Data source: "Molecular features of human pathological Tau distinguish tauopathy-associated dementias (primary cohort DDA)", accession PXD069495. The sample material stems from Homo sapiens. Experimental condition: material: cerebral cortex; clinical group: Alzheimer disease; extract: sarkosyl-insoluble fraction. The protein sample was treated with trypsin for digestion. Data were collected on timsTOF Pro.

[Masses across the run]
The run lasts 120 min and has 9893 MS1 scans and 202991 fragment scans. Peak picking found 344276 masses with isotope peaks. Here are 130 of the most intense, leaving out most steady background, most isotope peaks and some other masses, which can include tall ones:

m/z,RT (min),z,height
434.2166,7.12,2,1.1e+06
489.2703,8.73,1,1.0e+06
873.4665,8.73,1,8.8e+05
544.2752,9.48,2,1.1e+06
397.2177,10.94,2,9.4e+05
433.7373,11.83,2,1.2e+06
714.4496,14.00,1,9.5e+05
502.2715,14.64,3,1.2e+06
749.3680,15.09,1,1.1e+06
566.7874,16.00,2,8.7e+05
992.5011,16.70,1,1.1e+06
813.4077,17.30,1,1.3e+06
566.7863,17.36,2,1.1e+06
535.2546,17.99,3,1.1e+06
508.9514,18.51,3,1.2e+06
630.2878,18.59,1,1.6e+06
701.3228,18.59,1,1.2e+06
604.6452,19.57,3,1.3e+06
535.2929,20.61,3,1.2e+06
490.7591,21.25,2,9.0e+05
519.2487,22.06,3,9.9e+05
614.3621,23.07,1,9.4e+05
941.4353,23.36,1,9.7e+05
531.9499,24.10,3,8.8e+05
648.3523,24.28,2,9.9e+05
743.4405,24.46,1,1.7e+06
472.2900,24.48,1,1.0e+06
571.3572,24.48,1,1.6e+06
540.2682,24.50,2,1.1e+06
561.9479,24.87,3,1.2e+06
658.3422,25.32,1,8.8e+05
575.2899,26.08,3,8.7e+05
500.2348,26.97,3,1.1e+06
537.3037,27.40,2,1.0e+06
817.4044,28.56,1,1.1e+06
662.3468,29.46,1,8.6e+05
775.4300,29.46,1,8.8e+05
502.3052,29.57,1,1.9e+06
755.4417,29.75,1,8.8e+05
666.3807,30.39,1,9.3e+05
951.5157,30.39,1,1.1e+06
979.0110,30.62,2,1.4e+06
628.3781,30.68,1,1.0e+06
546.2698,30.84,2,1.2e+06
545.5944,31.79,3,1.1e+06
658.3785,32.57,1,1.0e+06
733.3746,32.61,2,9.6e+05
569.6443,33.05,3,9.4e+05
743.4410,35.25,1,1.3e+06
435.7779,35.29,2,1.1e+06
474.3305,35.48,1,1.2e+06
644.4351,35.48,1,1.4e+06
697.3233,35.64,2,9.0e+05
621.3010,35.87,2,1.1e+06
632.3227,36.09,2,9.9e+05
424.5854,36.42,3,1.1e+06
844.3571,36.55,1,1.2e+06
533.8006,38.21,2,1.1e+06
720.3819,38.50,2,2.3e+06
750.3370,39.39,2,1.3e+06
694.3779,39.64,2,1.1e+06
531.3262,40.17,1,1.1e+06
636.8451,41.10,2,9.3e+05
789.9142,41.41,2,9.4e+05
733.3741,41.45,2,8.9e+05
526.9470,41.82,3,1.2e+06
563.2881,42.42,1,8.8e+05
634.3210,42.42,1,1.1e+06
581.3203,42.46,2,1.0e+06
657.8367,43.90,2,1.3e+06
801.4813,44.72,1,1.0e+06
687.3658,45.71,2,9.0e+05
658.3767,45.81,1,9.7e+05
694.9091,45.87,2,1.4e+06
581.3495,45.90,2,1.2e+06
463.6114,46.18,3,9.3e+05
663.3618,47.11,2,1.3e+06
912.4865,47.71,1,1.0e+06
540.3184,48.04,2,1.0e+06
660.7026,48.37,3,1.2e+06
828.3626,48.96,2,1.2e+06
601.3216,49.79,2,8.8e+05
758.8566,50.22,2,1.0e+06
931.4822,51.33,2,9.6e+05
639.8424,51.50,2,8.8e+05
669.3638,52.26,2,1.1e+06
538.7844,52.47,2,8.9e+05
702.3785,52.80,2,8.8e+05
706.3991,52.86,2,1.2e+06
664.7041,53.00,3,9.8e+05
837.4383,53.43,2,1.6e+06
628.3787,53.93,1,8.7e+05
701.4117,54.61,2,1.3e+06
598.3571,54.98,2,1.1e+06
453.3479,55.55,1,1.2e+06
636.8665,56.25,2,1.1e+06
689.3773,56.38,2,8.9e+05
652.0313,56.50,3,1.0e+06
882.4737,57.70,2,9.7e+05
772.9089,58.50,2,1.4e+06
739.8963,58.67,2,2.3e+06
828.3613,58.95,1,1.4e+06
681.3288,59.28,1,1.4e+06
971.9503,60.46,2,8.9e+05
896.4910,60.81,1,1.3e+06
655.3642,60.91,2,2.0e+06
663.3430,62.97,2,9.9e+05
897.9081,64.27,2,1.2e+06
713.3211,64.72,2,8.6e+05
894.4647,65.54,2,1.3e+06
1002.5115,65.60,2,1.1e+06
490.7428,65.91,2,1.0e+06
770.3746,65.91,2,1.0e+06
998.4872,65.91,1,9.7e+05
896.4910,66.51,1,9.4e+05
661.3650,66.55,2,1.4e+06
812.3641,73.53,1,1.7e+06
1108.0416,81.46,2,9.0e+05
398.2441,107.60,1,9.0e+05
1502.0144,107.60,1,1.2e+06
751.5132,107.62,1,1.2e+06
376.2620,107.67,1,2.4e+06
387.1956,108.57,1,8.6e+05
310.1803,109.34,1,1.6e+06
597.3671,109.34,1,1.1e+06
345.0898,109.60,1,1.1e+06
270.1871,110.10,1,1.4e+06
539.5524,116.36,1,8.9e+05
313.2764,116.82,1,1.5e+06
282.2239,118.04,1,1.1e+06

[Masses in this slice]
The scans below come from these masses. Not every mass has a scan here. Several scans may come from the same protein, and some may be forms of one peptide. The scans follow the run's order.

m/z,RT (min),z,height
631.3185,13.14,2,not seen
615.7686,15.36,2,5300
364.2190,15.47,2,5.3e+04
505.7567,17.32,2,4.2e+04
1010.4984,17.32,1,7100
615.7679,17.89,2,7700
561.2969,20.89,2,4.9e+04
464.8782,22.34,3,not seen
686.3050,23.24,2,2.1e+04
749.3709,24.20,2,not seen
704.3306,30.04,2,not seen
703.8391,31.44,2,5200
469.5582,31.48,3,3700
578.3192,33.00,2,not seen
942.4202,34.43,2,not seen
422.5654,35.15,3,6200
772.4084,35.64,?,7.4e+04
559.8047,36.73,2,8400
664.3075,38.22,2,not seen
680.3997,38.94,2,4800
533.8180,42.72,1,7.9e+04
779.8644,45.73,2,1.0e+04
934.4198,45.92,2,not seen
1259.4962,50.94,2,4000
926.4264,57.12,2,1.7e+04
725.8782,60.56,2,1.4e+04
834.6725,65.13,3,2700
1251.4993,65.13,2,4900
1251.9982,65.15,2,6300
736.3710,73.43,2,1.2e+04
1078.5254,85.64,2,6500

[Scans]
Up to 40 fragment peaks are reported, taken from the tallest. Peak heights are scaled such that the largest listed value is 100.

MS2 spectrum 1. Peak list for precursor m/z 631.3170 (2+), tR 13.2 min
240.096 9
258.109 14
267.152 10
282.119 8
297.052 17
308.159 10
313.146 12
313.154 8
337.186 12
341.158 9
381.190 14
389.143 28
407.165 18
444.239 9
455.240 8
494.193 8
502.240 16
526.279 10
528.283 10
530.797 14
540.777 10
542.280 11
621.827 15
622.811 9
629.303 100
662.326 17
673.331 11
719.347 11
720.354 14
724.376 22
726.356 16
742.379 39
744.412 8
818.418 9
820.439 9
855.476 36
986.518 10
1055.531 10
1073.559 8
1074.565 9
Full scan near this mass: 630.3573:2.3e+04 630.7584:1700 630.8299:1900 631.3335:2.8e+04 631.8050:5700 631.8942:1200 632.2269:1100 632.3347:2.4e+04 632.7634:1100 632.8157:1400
Annotation:
455.240 y4
542.280 y5
629.303 y6
742.379 y7
855.476 y8
986.518 y9
1073.559 y10
407.165 b4
720.354 b7
381.190 y3-NH3
724.376 y7-H2O
1055.531 y10-H2O
528.283 y10-H2O++
258.109 b3-H2O
389.143 b4-H2O
502.240 b5-H2O
622.811 precursor-NH3++
1074.565 y10 iso1
Likeliest peptide: STSMLISSGHNK (99%)
Protein: DmX-like protein 1 (DMXL1, Q9Y485)

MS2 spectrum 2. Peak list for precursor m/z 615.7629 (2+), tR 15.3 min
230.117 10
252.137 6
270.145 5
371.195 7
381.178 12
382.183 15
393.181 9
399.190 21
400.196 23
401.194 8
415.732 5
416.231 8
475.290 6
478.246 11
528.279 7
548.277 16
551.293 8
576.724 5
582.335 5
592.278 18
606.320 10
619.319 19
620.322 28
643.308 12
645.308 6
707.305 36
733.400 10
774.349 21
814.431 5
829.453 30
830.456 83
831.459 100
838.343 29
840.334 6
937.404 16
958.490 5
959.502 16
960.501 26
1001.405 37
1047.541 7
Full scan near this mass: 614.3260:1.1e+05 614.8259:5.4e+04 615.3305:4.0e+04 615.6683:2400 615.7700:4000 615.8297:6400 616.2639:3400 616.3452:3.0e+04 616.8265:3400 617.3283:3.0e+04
Annotation:
592.278 y6
707.305 y7
838.343 y8
1001.405 y9
230.117 b2
393.181 b3
840.334 b8
528.279 y6-CH4SO
643.308 y7-CH4SO
774.349 y8-CH4SO
Likeliest peptide: TQYMDGSGM(ox)PK (85%) / TQYMDGSGMP(ox)K (15%)
Same sequence; the site is what is uncertain.
Protein: Calcium/calmodulin-dependent protein kinase type II subunit delta (CAMK2D, Q13557)

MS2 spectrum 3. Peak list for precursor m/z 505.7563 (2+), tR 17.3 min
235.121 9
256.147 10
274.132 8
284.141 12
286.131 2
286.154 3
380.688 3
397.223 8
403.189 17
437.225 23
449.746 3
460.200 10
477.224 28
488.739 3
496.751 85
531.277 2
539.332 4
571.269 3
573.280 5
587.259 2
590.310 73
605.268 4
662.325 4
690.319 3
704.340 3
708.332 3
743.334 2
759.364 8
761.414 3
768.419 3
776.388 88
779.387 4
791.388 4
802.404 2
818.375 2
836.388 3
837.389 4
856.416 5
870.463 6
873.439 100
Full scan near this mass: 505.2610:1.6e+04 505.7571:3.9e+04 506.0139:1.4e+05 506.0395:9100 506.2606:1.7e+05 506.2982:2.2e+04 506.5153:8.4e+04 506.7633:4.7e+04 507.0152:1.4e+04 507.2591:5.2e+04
Annotation:
477.224 y3
590.310 y4
776.388 y5
873.439 y6
437.225 y6++
235.121 b2
708.332 b5
836.388 b6
286.154 y2-NH3
460.200 y3-NH3
573.280 y4-NH3
759.364 y5-NH3
856.416 y6-NH3
403.189 b3-H2O
690.319 b5-H2O
818.375 b6-H2O
496.751 precursor-H2O++
256.147 internal PW-CO
284.141 internal PW
397.223 internal PWI
571.269 internal PWIC(pam)
Likeliest peptide: HPWIC(pam)QR (99%)
Protein: Calcium/calmodulin-dependent protein kinase type II subunit delta (CAMK2D, Q13557)

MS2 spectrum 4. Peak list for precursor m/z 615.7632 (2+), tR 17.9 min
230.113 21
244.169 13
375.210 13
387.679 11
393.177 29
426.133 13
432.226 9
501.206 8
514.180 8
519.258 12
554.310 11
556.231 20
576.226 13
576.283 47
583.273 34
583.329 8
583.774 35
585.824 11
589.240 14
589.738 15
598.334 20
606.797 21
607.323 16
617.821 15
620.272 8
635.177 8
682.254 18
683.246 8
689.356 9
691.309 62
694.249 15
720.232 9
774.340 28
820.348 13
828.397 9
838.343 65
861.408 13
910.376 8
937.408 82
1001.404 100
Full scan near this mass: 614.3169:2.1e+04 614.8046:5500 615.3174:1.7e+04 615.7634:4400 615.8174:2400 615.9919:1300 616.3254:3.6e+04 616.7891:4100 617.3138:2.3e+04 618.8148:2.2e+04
The same precursor as scan 2, but 3 min later. A modification may sit on another residue here, which would move the fragments between the two sites. The peaks in common include scan 2's b2, b3, y8 and y9.
Annotation:
244.169 y2
375.210 y3
432.226 y4
519.258 y5
576.283 y6
691.309 y7
838.343 y8
1001.404 y9
501.206 y9++
230.113 b2
393.177 b3
774.340 y8-CH4SO
937.408 y9-CH4SO
556.231 y10-H2O++
694.249 b6-H2O
426.133 internal YM(ox)D
Likeliest peptide: TQYM(ox)DGSGMPK (99%)
Protein: Calcium/calmodulin-dependent protein kinase type II subunit delta (CAMK2D, Q13557)

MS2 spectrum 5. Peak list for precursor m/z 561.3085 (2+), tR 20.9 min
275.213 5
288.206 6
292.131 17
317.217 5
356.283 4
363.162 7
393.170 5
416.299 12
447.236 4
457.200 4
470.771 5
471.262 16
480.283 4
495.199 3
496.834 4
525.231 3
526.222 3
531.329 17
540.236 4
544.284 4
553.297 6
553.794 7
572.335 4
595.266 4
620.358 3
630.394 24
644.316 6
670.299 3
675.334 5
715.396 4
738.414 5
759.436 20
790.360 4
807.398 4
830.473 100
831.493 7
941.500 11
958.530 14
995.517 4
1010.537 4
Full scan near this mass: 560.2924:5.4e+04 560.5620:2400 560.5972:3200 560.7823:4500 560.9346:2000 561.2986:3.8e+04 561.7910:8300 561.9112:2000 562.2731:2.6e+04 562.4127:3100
Annotation:
288.206 y2
416.299 y3
531.329 y4
630.394 y5
759.436 y6
830.473 y7
958.530 y8
292.131 b2
363.162 b3
941.500 y8-NH3
470.771 y8-H2O++
471.262 y8-NH3++
Likeliest peptide: YQAEVDKLR (99%)
Protein: CAP-Gly domain-containing linker protein 2 (CLIP2, Q9UDT6)

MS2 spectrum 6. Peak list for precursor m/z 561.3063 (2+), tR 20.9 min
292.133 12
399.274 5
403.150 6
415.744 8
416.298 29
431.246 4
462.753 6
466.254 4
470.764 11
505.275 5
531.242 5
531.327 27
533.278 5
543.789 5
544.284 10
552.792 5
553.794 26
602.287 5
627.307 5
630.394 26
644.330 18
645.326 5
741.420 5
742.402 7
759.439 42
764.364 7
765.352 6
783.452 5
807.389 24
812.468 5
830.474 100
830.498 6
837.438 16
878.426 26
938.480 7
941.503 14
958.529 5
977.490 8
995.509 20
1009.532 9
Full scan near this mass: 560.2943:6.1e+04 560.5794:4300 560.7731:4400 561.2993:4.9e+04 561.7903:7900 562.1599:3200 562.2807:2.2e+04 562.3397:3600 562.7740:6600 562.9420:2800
The same precursor as scan 5 and at about the same time. Shared peaks include that scan's b2, y3, y4, y5, y6, y7 and y8.
Annotation:
416.298 y3
531.327 y4
630.394 y5
759.439 y6
830.474 y7
415.744 y7++
958.529 y8
292.133 b2
399.274 y3-NH3
741.420 y6-H2O
742.402 y6-NH3
812.468 y7-H2O
941.503 y8-NH3
470.764 y8-H2O++
552.792 precursor-NH3++
Likeliest peptide: YQAEVDKLR (99%)
Protein: CAP-Gly domain-containing linker protein 2 (CLIP2, Q9UDT6)

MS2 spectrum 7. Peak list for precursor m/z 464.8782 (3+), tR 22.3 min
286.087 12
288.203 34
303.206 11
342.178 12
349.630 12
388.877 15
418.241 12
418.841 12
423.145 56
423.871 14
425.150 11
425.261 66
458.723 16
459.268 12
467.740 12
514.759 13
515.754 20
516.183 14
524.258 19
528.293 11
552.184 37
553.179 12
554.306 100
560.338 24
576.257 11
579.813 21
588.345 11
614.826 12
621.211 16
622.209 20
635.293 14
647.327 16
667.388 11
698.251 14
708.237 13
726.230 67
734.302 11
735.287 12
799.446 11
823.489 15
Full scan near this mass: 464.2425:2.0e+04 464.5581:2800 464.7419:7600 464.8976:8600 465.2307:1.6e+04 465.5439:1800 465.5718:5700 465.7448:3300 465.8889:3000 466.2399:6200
Annotation:
288.203 y2
425.261 y3
554.306 y4
667.388 y5
286.087 b2
423.145 b3
552.184 b4
726.230 b5
Likeliest peptide: (pyro)-QC(pam)HEC(pam)IEHIR (99%)
Protein: Probable serine carboxypeptidase CPVL (CPVL, Q9H3G5)

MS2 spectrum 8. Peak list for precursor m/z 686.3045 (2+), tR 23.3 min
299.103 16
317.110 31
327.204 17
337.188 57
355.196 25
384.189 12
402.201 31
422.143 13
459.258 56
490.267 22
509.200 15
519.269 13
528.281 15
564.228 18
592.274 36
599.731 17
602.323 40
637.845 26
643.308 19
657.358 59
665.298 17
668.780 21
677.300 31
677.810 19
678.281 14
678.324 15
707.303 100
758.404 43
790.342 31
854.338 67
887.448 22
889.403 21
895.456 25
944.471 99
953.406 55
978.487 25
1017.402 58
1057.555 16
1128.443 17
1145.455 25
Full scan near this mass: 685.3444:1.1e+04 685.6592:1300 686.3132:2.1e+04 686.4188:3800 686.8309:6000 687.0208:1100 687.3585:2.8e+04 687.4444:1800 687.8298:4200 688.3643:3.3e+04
Annotation: no ion series assigned
Likeliest peptide: unknown

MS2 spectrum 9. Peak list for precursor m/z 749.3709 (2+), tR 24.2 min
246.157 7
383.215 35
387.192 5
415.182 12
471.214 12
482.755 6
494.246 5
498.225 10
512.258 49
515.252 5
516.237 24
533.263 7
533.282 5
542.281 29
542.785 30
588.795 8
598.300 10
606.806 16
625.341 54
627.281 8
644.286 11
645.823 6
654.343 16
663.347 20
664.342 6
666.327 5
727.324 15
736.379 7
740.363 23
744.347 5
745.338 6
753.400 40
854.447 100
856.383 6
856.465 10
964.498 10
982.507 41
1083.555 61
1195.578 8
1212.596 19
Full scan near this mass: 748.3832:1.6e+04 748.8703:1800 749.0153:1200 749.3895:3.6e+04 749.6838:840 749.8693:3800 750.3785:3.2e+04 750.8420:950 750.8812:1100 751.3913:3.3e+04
Annotation:
246.157 y2
383.215 y3
512.258 y4
625.341 y5
753.400 y6
854.447 y7
982.507 y8
1083.555 y9
542.281 y9++
1212.596 y10
606.806 y10++
663.347 y11++
415.182 b4
644.286 b6
745.338 b7
494.246 y4-H2O
736.379 y6-NH3
964.498 y8-H2O
482.755 y8-H2O++
1195.578 y10-NH3
654.343 y11-H2O++
498.225 b5-H2O
727.324 b7-H2O
740.363 precursor-H2O++
542.785 y9++ iso1
Likeliest peptide: GDLETQTQLEHAR (99%)
Protein: CAP-Gly domain-containing linker protein 2 (CLIP2, Q9UDT6)

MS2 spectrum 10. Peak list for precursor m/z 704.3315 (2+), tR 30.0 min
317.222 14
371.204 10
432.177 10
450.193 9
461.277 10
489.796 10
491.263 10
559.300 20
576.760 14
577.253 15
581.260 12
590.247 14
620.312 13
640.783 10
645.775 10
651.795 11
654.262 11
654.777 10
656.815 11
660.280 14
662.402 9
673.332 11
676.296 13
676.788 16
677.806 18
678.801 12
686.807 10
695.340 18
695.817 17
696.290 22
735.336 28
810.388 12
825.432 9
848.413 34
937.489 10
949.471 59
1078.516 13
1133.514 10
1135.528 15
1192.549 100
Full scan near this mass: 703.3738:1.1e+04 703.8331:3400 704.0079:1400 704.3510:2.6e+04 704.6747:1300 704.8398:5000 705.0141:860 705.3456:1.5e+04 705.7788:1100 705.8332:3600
Annotation:
317.222 y3
491.263 y4
620.312 y5
735.336 y6
848.413 y7
949.471 y8
1078.516 y9
1135.528 y10
1192.549 y11
651.795 y12-H2O++
695.817 precursor-NH3++
Likeliest peptide: SQGGETLDEC(pam)GLK (99%)
Protein: DmX-like protein 1 (DMXL1, Q9Y485)

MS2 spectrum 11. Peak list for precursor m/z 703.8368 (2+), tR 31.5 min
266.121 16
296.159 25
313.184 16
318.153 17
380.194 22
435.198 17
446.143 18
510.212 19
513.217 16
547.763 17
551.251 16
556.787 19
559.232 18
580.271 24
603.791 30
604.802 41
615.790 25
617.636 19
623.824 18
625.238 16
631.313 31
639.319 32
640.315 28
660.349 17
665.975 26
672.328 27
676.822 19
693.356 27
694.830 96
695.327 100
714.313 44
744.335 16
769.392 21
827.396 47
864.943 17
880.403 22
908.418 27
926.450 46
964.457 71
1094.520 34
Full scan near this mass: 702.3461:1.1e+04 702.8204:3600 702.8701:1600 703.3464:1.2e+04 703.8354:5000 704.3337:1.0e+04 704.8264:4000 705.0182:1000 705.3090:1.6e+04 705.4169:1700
Annotation:
714.313 y5
827.396 y6
964.457 y7
603.791 y9++
639.319 y10++
580.271 b5
693.356 b6
296.159 b3-H2O
694.830 precursor-H2O++
695.327 precursor-NH3++
380.194 internal LEH
Likeliest peptide: EALEHLC(pam)TYEK (99%)
Protein: N-alpha-acetyltransferase 15, NatA auxiliary subunit (NAA15, Q9BXJ9)

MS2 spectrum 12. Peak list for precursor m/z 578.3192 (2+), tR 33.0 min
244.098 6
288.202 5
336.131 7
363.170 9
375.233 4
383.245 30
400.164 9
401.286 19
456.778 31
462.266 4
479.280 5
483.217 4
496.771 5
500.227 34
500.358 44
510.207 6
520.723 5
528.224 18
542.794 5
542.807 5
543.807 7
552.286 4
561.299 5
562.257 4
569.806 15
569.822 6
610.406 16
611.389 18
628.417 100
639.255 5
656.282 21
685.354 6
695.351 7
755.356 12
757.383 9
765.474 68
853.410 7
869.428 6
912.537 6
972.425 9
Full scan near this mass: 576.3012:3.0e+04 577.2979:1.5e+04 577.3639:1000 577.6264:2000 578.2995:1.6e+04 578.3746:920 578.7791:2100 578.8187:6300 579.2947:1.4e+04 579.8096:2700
Annotation:
288.202 y2
401.286 y3
500.358 y4
628.417 y5
765.474 y6
383.245 y6++
912.537 y7
456.778 y7++
542.794 y9++
528.224 b5
656.282 b6
755.356 b7
611.389 y5-NH3
510.207 b5-H2O
639.255 b6-NH3
500.227 a5
569.806 precursor-NH3++
400.164 internal DFH
Likeliest peptide: AGDFHQVIIR (99%)
Protein: Probable serine carboxypeptidase CPVL (CPVL, Q9H3G5)

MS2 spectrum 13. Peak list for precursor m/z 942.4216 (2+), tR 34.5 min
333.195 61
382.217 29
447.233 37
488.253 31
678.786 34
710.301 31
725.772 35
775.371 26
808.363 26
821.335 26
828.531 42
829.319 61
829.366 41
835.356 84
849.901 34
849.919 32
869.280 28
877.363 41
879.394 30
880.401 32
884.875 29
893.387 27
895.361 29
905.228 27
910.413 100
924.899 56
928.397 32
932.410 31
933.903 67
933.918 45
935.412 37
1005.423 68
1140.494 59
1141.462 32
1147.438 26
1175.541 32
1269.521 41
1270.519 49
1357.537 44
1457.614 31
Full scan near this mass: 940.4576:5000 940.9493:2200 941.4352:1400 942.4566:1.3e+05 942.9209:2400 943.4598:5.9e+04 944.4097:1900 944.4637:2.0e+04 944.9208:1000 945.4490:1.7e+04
Annotation:
333.195 y2
447.233 y3
879.394 y7
1140.494 y9
1269.521 y10
678.786 y11++
1457.614 y12
1005.423 b9
1175.541 b11
933.903 precursor-NH3++
880.401 y7 iso1
1270.519 y10 iso1
Likeliest peptide: VQQATSENM(ox)GLM(ox)DNWK (99%)
Protein: CAP-Gly domain-containing linker protein 2 (CLIP2, Q9UDT6)

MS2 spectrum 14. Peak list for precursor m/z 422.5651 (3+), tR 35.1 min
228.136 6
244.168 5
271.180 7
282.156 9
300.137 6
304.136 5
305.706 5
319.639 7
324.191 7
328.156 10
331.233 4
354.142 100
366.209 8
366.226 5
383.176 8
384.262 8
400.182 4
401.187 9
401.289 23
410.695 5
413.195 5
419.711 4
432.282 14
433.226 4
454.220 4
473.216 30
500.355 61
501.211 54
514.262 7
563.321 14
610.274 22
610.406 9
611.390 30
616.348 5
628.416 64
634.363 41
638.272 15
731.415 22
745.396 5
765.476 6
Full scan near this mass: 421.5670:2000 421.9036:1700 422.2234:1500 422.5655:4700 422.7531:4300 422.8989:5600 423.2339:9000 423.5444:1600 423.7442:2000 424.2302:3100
Relative to scan 12, the neutral mass is about 110.05 Da heavier. The peaks in common include scan 12's y3, y4, y5 and y6. Moved by the same mass: that scan's b5 to 638.272 (b6 here).
Annotation:
401.289 y3
500.355 y4
628.416 y5
765.476 y6
354.142 b4
501.211 b5
638.272 b6
319.639 b6++
271.180 y2-NH3
384.262 y3-NH3
611.390 y5-NH3
473.216 a5
610.274 a6
228.136 internal QV
413.195 internal FHQ
Likeliest peptide: QAGD(-h2o)FHQVIIR (80%)
Protein: Probable serine carboxypeptidase CPVL (CPVL, Q9H3G5), if the peptide is right

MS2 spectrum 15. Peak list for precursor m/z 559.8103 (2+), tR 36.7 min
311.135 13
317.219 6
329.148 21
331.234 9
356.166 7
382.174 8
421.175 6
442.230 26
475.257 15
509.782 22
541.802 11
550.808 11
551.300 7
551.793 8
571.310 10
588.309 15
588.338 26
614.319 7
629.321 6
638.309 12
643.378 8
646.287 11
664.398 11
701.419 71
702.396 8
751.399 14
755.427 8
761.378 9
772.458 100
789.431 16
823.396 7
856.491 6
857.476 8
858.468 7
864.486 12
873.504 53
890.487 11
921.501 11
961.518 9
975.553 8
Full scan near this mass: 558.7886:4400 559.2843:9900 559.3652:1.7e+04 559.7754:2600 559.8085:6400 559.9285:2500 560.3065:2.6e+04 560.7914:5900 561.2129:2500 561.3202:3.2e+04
Annotation:
331.234 y3
588.338 y5
701.419 y6
772.458 y7
873.504 y8
571.310 y5-NH3
755.427 y7-NH3
329.148 b4-H2O
442.230 internal ALQE
Likeliest peptide: SGTTALQEALK (99%)
Protein: CAP-Gly domain-containing linker protein 2 (CLIP2, Q9UDT6) (or a close relative)

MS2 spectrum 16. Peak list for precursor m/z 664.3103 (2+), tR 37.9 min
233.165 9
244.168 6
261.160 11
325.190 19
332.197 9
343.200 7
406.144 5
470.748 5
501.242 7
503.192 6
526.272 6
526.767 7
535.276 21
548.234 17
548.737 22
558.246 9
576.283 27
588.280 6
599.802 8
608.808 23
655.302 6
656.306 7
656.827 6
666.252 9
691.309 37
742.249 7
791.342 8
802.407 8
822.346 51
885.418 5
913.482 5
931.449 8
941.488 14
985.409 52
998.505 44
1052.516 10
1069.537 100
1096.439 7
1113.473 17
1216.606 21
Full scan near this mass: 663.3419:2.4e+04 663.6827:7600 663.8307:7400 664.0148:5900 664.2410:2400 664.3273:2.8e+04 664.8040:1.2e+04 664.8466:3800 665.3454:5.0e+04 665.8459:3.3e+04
Compared with scan 4, the neutral mass is about 97.09 Da heavier. The peaks in common include scan 4's y2, y6 and y7.
Annotation:
244.168 y2
576.283 y6
691.309 y7
822.346 y8
985.409 y9
1113.473 y10
343.200 b3
501.242 y5-H2O
1096.439 y10-NH3
548.234 y10-H2O++
325.190 b3-H2O
791.342 b7-H2O
655.302 precursor-H2O++
548.737 y10-H2O++ iso1
Likeliest peptide: LTQYMDGSGMPK (99%)
Protein: Calcium/calmodulin-dependent protein kinase type II subunit delta (CAMK2D, Q13557)

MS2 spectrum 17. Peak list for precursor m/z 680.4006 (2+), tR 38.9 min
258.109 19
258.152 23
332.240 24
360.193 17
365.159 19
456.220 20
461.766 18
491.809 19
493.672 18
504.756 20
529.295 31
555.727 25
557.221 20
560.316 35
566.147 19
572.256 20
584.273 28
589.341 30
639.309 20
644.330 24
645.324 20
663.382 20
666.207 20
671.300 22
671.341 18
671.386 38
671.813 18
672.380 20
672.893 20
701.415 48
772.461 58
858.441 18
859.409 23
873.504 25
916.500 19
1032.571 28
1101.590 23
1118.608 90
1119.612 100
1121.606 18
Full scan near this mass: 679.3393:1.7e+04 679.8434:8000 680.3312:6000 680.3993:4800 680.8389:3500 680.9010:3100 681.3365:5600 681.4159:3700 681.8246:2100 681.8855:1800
Annotation:
701.415 y6
873.504 y8
1118.608 y11
772.461 b8
1101.590 y11-NH3
671.386 precursor-H2O++
1119.612 y11 iso1
Likeliest peptide: KISGTTALQEALK (90%)
Protein: CAP-Gly domain-containing linker protein 2 (CLIP2, Q9UDT6) (or a close relative)

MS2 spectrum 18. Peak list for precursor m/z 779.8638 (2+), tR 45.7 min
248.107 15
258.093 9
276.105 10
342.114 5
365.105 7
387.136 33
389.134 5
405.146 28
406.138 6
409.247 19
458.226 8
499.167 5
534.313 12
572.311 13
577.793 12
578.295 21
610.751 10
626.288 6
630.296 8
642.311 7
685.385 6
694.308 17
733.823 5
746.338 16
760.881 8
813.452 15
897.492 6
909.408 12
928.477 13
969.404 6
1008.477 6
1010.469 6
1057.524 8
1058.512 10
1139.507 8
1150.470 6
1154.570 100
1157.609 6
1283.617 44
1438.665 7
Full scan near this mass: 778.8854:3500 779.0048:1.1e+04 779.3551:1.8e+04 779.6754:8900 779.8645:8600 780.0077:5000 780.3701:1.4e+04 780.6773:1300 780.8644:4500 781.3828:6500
Annotation:
409.247 y3
572.311 y4
685.385 y5
813.452 y6
928.477 y7
1057.524 y8
1154.570 y9
577.793 y9++
1283.617 y10
642.311 y10++
276.105 b2
405.146 b3
1150.470 b9
258.093 b2-H2O
387.136 b3-H2O
969.404 b8-H2O
248.107 a2
746.338 internal PEDQLY
Likeliest peptide: C(pam)TEPEDQLYYVK (99%)
Protein: Probable serine carboxypeptidase CPVL (CPVL, Q9H3G5)

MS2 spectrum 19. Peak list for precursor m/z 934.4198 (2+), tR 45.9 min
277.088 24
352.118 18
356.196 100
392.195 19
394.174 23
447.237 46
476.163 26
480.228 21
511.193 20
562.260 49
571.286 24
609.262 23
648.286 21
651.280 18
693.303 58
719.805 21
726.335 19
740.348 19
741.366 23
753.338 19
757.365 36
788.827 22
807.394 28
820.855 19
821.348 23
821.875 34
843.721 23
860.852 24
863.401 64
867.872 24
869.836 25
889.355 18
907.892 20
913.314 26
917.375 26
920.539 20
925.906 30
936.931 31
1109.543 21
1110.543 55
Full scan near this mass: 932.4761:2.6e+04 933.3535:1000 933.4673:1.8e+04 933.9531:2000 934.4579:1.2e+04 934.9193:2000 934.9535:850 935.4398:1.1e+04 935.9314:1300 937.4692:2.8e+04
Annotation:
447.237 y3
562.260 y4
693.303 y5
863.401 y7
820.855 y14++
356.196 b3
726.335 b7-H2O
925.906 precursor-NH3++
Likeliest peptide: VQQATSENM(ox)GLMDNWK (90%)
Protein: CAP-Gly domain-containing linker protein 2 (CLIP2, Q9UDT6)

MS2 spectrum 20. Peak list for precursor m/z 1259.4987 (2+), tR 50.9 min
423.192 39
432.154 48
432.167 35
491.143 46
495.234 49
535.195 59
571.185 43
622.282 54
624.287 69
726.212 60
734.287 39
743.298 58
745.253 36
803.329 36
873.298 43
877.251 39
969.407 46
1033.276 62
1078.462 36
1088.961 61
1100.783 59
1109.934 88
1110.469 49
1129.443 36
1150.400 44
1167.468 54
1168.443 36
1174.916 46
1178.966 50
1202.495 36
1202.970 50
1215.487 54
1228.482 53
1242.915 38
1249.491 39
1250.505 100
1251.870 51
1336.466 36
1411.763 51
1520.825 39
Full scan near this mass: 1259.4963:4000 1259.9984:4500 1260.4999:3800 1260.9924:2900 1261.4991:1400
Annotation:
423.192 y3
622.282 y5
1202.495 y21++
432.154 b4
1150.400 b10
1336.466 b12
745.253 b7-H2O
877.251 b8-NH3
1250.505 precursor-H2O++
Likeliest peptide: NADMSEDMQQDAVDC(pam)ATQAM(ox)EK (70%) / NADMSEDM(ox)QQDAVDC(pam)ATQAMEK (15%)
Same sequence; the site is what is uncertain.
Protein: Dynein light chain 2, cytoplasmic (DYNLL2, Q96FJ2)

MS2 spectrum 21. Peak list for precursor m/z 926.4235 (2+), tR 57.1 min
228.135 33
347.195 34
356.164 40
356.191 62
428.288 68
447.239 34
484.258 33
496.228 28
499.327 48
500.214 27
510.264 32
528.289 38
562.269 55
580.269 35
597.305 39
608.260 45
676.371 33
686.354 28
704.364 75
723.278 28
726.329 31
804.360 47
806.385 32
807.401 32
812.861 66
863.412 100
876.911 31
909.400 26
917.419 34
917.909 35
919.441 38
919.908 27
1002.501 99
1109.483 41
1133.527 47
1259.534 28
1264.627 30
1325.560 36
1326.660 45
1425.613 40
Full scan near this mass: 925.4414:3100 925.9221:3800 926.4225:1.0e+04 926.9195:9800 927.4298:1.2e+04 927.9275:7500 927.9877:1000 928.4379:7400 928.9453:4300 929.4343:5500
Against scan 19, this peptide measures about 15.99 Da lighter. Recurring here: that scan's b3, y3, y4 and y7. Shifted by that mass, divided by the ion's charge: that scan's y14++ to 812.861.
Annotation:
447.239 y3
562.269 y4
806.385 y6
863.412 y7
1425.613 y12
812.861 y14++
228.135 b2
356.191 b3
804.360 y14-NH3++
510.264 b5-H2O
597.305 b6-H2O
726.329 b7-H2O
917.419 precursor-H2O++
917.909 precursor-NH3++
Likeliest peptide: VQQATSENMGLMDNWK (90%)
Protein: CAP-Gly domain-containing linker protein 2 (CLIP2, Q9UDT6)

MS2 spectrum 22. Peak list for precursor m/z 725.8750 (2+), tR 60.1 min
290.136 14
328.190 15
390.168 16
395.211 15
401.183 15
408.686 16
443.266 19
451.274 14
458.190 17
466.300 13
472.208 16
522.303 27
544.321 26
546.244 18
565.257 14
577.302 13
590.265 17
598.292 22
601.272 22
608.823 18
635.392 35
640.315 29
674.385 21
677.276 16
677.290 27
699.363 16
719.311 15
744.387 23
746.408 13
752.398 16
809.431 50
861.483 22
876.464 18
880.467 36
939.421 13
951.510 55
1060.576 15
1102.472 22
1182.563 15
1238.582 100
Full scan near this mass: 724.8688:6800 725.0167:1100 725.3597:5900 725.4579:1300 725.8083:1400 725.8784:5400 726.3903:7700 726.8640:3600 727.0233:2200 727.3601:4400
Annotation:
451.274 y3
522.303 y4
635.392 y5
809.431 y6
880.467 y7
951.510 y8
1238.582 y11
Likeliest peptide: LVGDDAAC(pam)IAYIR (99%)
Protein: Calcium/calmodulin-dependent protein kinase type II subunit delta (CAMK2D, Q13557)

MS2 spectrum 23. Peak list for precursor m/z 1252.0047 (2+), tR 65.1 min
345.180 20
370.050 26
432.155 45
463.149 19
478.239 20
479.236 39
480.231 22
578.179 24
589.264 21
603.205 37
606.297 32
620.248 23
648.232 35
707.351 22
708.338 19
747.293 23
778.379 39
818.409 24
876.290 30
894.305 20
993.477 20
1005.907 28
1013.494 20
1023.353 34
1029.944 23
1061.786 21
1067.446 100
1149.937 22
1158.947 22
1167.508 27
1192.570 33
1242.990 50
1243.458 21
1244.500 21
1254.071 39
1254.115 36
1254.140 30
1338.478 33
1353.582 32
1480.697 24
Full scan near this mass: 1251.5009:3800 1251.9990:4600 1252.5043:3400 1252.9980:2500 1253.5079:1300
Annotation:
478.239 y4
606.297 y5
707.351 y6
778.379 y7
1067.446 y9
1158.947 y20++
432.155 b4
648.232 b6
894.305 b8
589.264 y5-NH3
1149.937 y20-H2O++
876.290 b8-H2O
1242.990 precursor-NH3++
463.149 internal DMSE
Likeliest peptide: NADMSEDMQQDAVDC(pam)ATQAMEK at M+1 (65%) / NADMSEDMQ(deam)QDAVDC(pam)ATQAMEK (10%)
The 1 Da shift has two readings: isotope or deamidation.
Protein: Dynein light chain 2, cytoplasmic (DYNLL2, Q96FJ2), if the peptide is right

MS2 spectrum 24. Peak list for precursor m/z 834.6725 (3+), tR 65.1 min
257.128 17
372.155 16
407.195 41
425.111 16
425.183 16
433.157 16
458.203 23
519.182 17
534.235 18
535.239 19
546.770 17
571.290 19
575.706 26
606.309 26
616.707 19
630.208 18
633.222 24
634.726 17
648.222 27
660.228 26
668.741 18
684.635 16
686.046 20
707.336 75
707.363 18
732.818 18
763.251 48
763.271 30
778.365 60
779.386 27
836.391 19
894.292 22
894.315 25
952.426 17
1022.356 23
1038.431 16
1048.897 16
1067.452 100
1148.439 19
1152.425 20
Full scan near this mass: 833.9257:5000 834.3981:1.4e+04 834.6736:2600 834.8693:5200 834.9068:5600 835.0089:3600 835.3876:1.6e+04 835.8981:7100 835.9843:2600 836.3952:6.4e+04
Annotation:
407.195 y3
707.336 y6
778.365 y7
952.426 y8
1067.452 y9
534.235 y9++
519.182 b5
648.222 b6
763.251 b7
894.292 b8
1022.356 b9
630.208 b6-H2O
Likeliest peptide: NADMSEDMQQDAVDC(pam)ATQAMEK (90%)
Protein: Dynein light chain 2, cytoplasmic (DYNLL2, Q96FJ2)

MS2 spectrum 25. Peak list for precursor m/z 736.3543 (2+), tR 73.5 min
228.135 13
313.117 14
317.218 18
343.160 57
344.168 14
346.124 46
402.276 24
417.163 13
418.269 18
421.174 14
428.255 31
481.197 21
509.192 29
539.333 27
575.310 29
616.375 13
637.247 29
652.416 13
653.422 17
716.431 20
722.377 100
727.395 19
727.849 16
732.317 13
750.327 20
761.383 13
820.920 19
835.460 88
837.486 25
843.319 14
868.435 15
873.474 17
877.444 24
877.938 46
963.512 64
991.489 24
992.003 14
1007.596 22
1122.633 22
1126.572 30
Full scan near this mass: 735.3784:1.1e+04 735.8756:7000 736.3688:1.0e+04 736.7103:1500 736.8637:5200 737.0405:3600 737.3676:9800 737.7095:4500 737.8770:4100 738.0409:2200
Annotation:
317.218 y3
575.310 y5
722.377 y6
835.460 y7
963.512 y8
1126.572 y9
346.124 b3
509.192 b4
637.247 b5
750.327 b6
428.255 y4-H2O
732.317 b6-H2O
481.197 a4
727.849 precursor-NH3++
421.174 internal EYQ
Likeliest peptide: TDEYQLFEELGK (99%)
Protein: Calcium/calmodulin-dependent protein kinase type II subunit delta (CAMK2D, Q13557)

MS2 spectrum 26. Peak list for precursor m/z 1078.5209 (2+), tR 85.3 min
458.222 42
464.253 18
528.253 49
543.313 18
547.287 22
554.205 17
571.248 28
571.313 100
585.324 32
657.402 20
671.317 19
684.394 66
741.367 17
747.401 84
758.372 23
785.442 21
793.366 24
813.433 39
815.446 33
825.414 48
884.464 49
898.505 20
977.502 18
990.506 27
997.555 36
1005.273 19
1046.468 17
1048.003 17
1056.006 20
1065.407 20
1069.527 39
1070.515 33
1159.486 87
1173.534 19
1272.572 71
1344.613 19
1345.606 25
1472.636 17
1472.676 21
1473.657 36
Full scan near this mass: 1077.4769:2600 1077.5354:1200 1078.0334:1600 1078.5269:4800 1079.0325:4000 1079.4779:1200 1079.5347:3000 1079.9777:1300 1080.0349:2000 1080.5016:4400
Annotation:
758.372 y6
1159.486 y10
1272.572 y11
1472.636 y13
793.366 y14++
458.222 b4
571.313 b5
684.394 b6
813.433 b7
884.464 b8
997.555 b9
464.253 y4-H2O
571.248 y10-H2O++
543.313 a5
785.442 a7
1069.527 precursor-H2O++
Likeliest peptide: VTEQLIEAINN(deam)GDFEAYTK (65%) / VTEQLIEAIN(deam)NGDFEAYTK (10%)
Same sequence; the site is what is uncertain.
Protein: Calcium/calmodulin-dependent protein kinase type II subunit delta (CAMK2D, Q13557), if the peptide is right

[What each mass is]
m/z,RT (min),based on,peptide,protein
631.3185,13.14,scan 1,STSMLISSGHNK,DMXL1
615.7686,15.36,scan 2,TQYMDGSGM(ox)PK (site uncertain),CAMK2D
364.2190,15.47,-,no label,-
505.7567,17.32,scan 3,HPWIC(pam)QR,CAMK2D
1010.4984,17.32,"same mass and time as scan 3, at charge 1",HPWIC(pam)QR,CAMK2D
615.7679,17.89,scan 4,TQYM(ox)DGSGMPK,CAMK2D
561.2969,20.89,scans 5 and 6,YQAEVDKLR,CLIP2
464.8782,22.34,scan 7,(pyro)-QC(pam)HEC(pam)IEHIR,CPVL
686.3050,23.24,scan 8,no label,-
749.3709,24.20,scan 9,GDLETQTQLEHAR,CLIP2
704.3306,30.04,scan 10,SQGGETLDEC(pam)GLK,DMXL1
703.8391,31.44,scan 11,EALEHLC(pam)TYEK,NAA15
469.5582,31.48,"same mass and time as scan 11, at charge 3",EALEHLC(pam)TYEK,NAA15
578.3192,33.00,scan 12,AGDFHQVIIR,CPVL
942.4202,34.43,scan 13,VQQATSENM(ox)GLM(ox)DNWK,CLIP2
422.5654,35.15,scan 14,QAGD(-h2o)FHQVIIR (uncertain),"CPVL, if the peptide is right"
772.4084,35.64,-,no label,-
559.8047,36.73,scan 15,SGTTALQEALK,CLIP2 (or a close relative)
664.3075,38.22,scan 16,LTQYMDGSGMPK,CAMK2D
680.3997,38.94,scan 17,KISGTTALQEALK,CLIP2 (or a close relative)
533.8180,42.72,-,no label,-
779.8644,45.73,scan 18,C(pam)TEPEDQLYYVK,CPVL
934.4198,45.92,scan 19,VQQATSENM(ox)GLMDNWK,CLIP2
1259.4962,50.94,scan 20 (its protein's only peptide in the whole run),NADMSEDMQQDAVDC(pam)ATQAM(ox)EK (site uncertain),DYNLL2 (rests on one peptide)
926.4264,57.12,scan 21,VQQATSENMGLMDNWK,CLIP2
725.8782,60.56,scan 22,LVGDDAAC(pam)IAYIR,CAMK2D
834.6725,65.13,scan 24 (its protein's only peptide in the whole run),NADMSEDMQQDAVDC(pam)ATQAMEK,DYNLL2 (rests on one peptide)
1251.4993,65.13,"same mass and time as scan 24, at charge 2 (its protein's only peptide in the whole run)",NADMSEDMQQDAVDC(pam)ATQAMEK,DYNLL2 (rests on one peptide)
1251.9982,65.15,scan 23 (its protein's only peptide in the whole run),NADMSEDMQQDAVDC(pam)ATQAMEK at M+1 (uncertain),"DYNLL2, if the peptide is right (rests on one peptide)"
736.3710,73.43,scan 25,TDEYQLFEELGK,CAMK2D
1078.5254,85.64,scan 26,VTEQLIEAINN(deam)GDFEAYTK (uncertain),"CAMK2D, if the peptide is right"

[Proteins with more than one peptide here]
- Scans 1 and 10: 2 peptides of DmX-like protein 1 (DMXL1, Q9Y485). These scans cover residues 572-583 and 1530-1542 of its 3027 residues.
- Scans 2, 3, 4, 16, 22 and 25: 5 peptides of Calcium/calmodulin-dependent protein kinase type II subunit delta (CAMK2D, Q13557). These scans cover residues 11-22, 269-275 and 421-445 of its 499 residues. Scan 26 may belong here too.
- Scans 5, 6, 9, 13, 15, 17, 19 and 21: 5 peptides of CAP-Gly domain-containing linker protein 2 (CLIP2, Q9UDT6). These scans cover residues 350-362, 457-469, 574-582 and 599-614 of its 1046 residues. 2 of the peptides could also come from a close relative.
- Scans 7, 12 and 18: 3 peptides of Probable serine carboxypeptidase CPVL (CPVL, Q9H3G5). These scans cover residues 270-279, 320-331 and 435-444 of its 476 residues. Scan 14 may belong here too.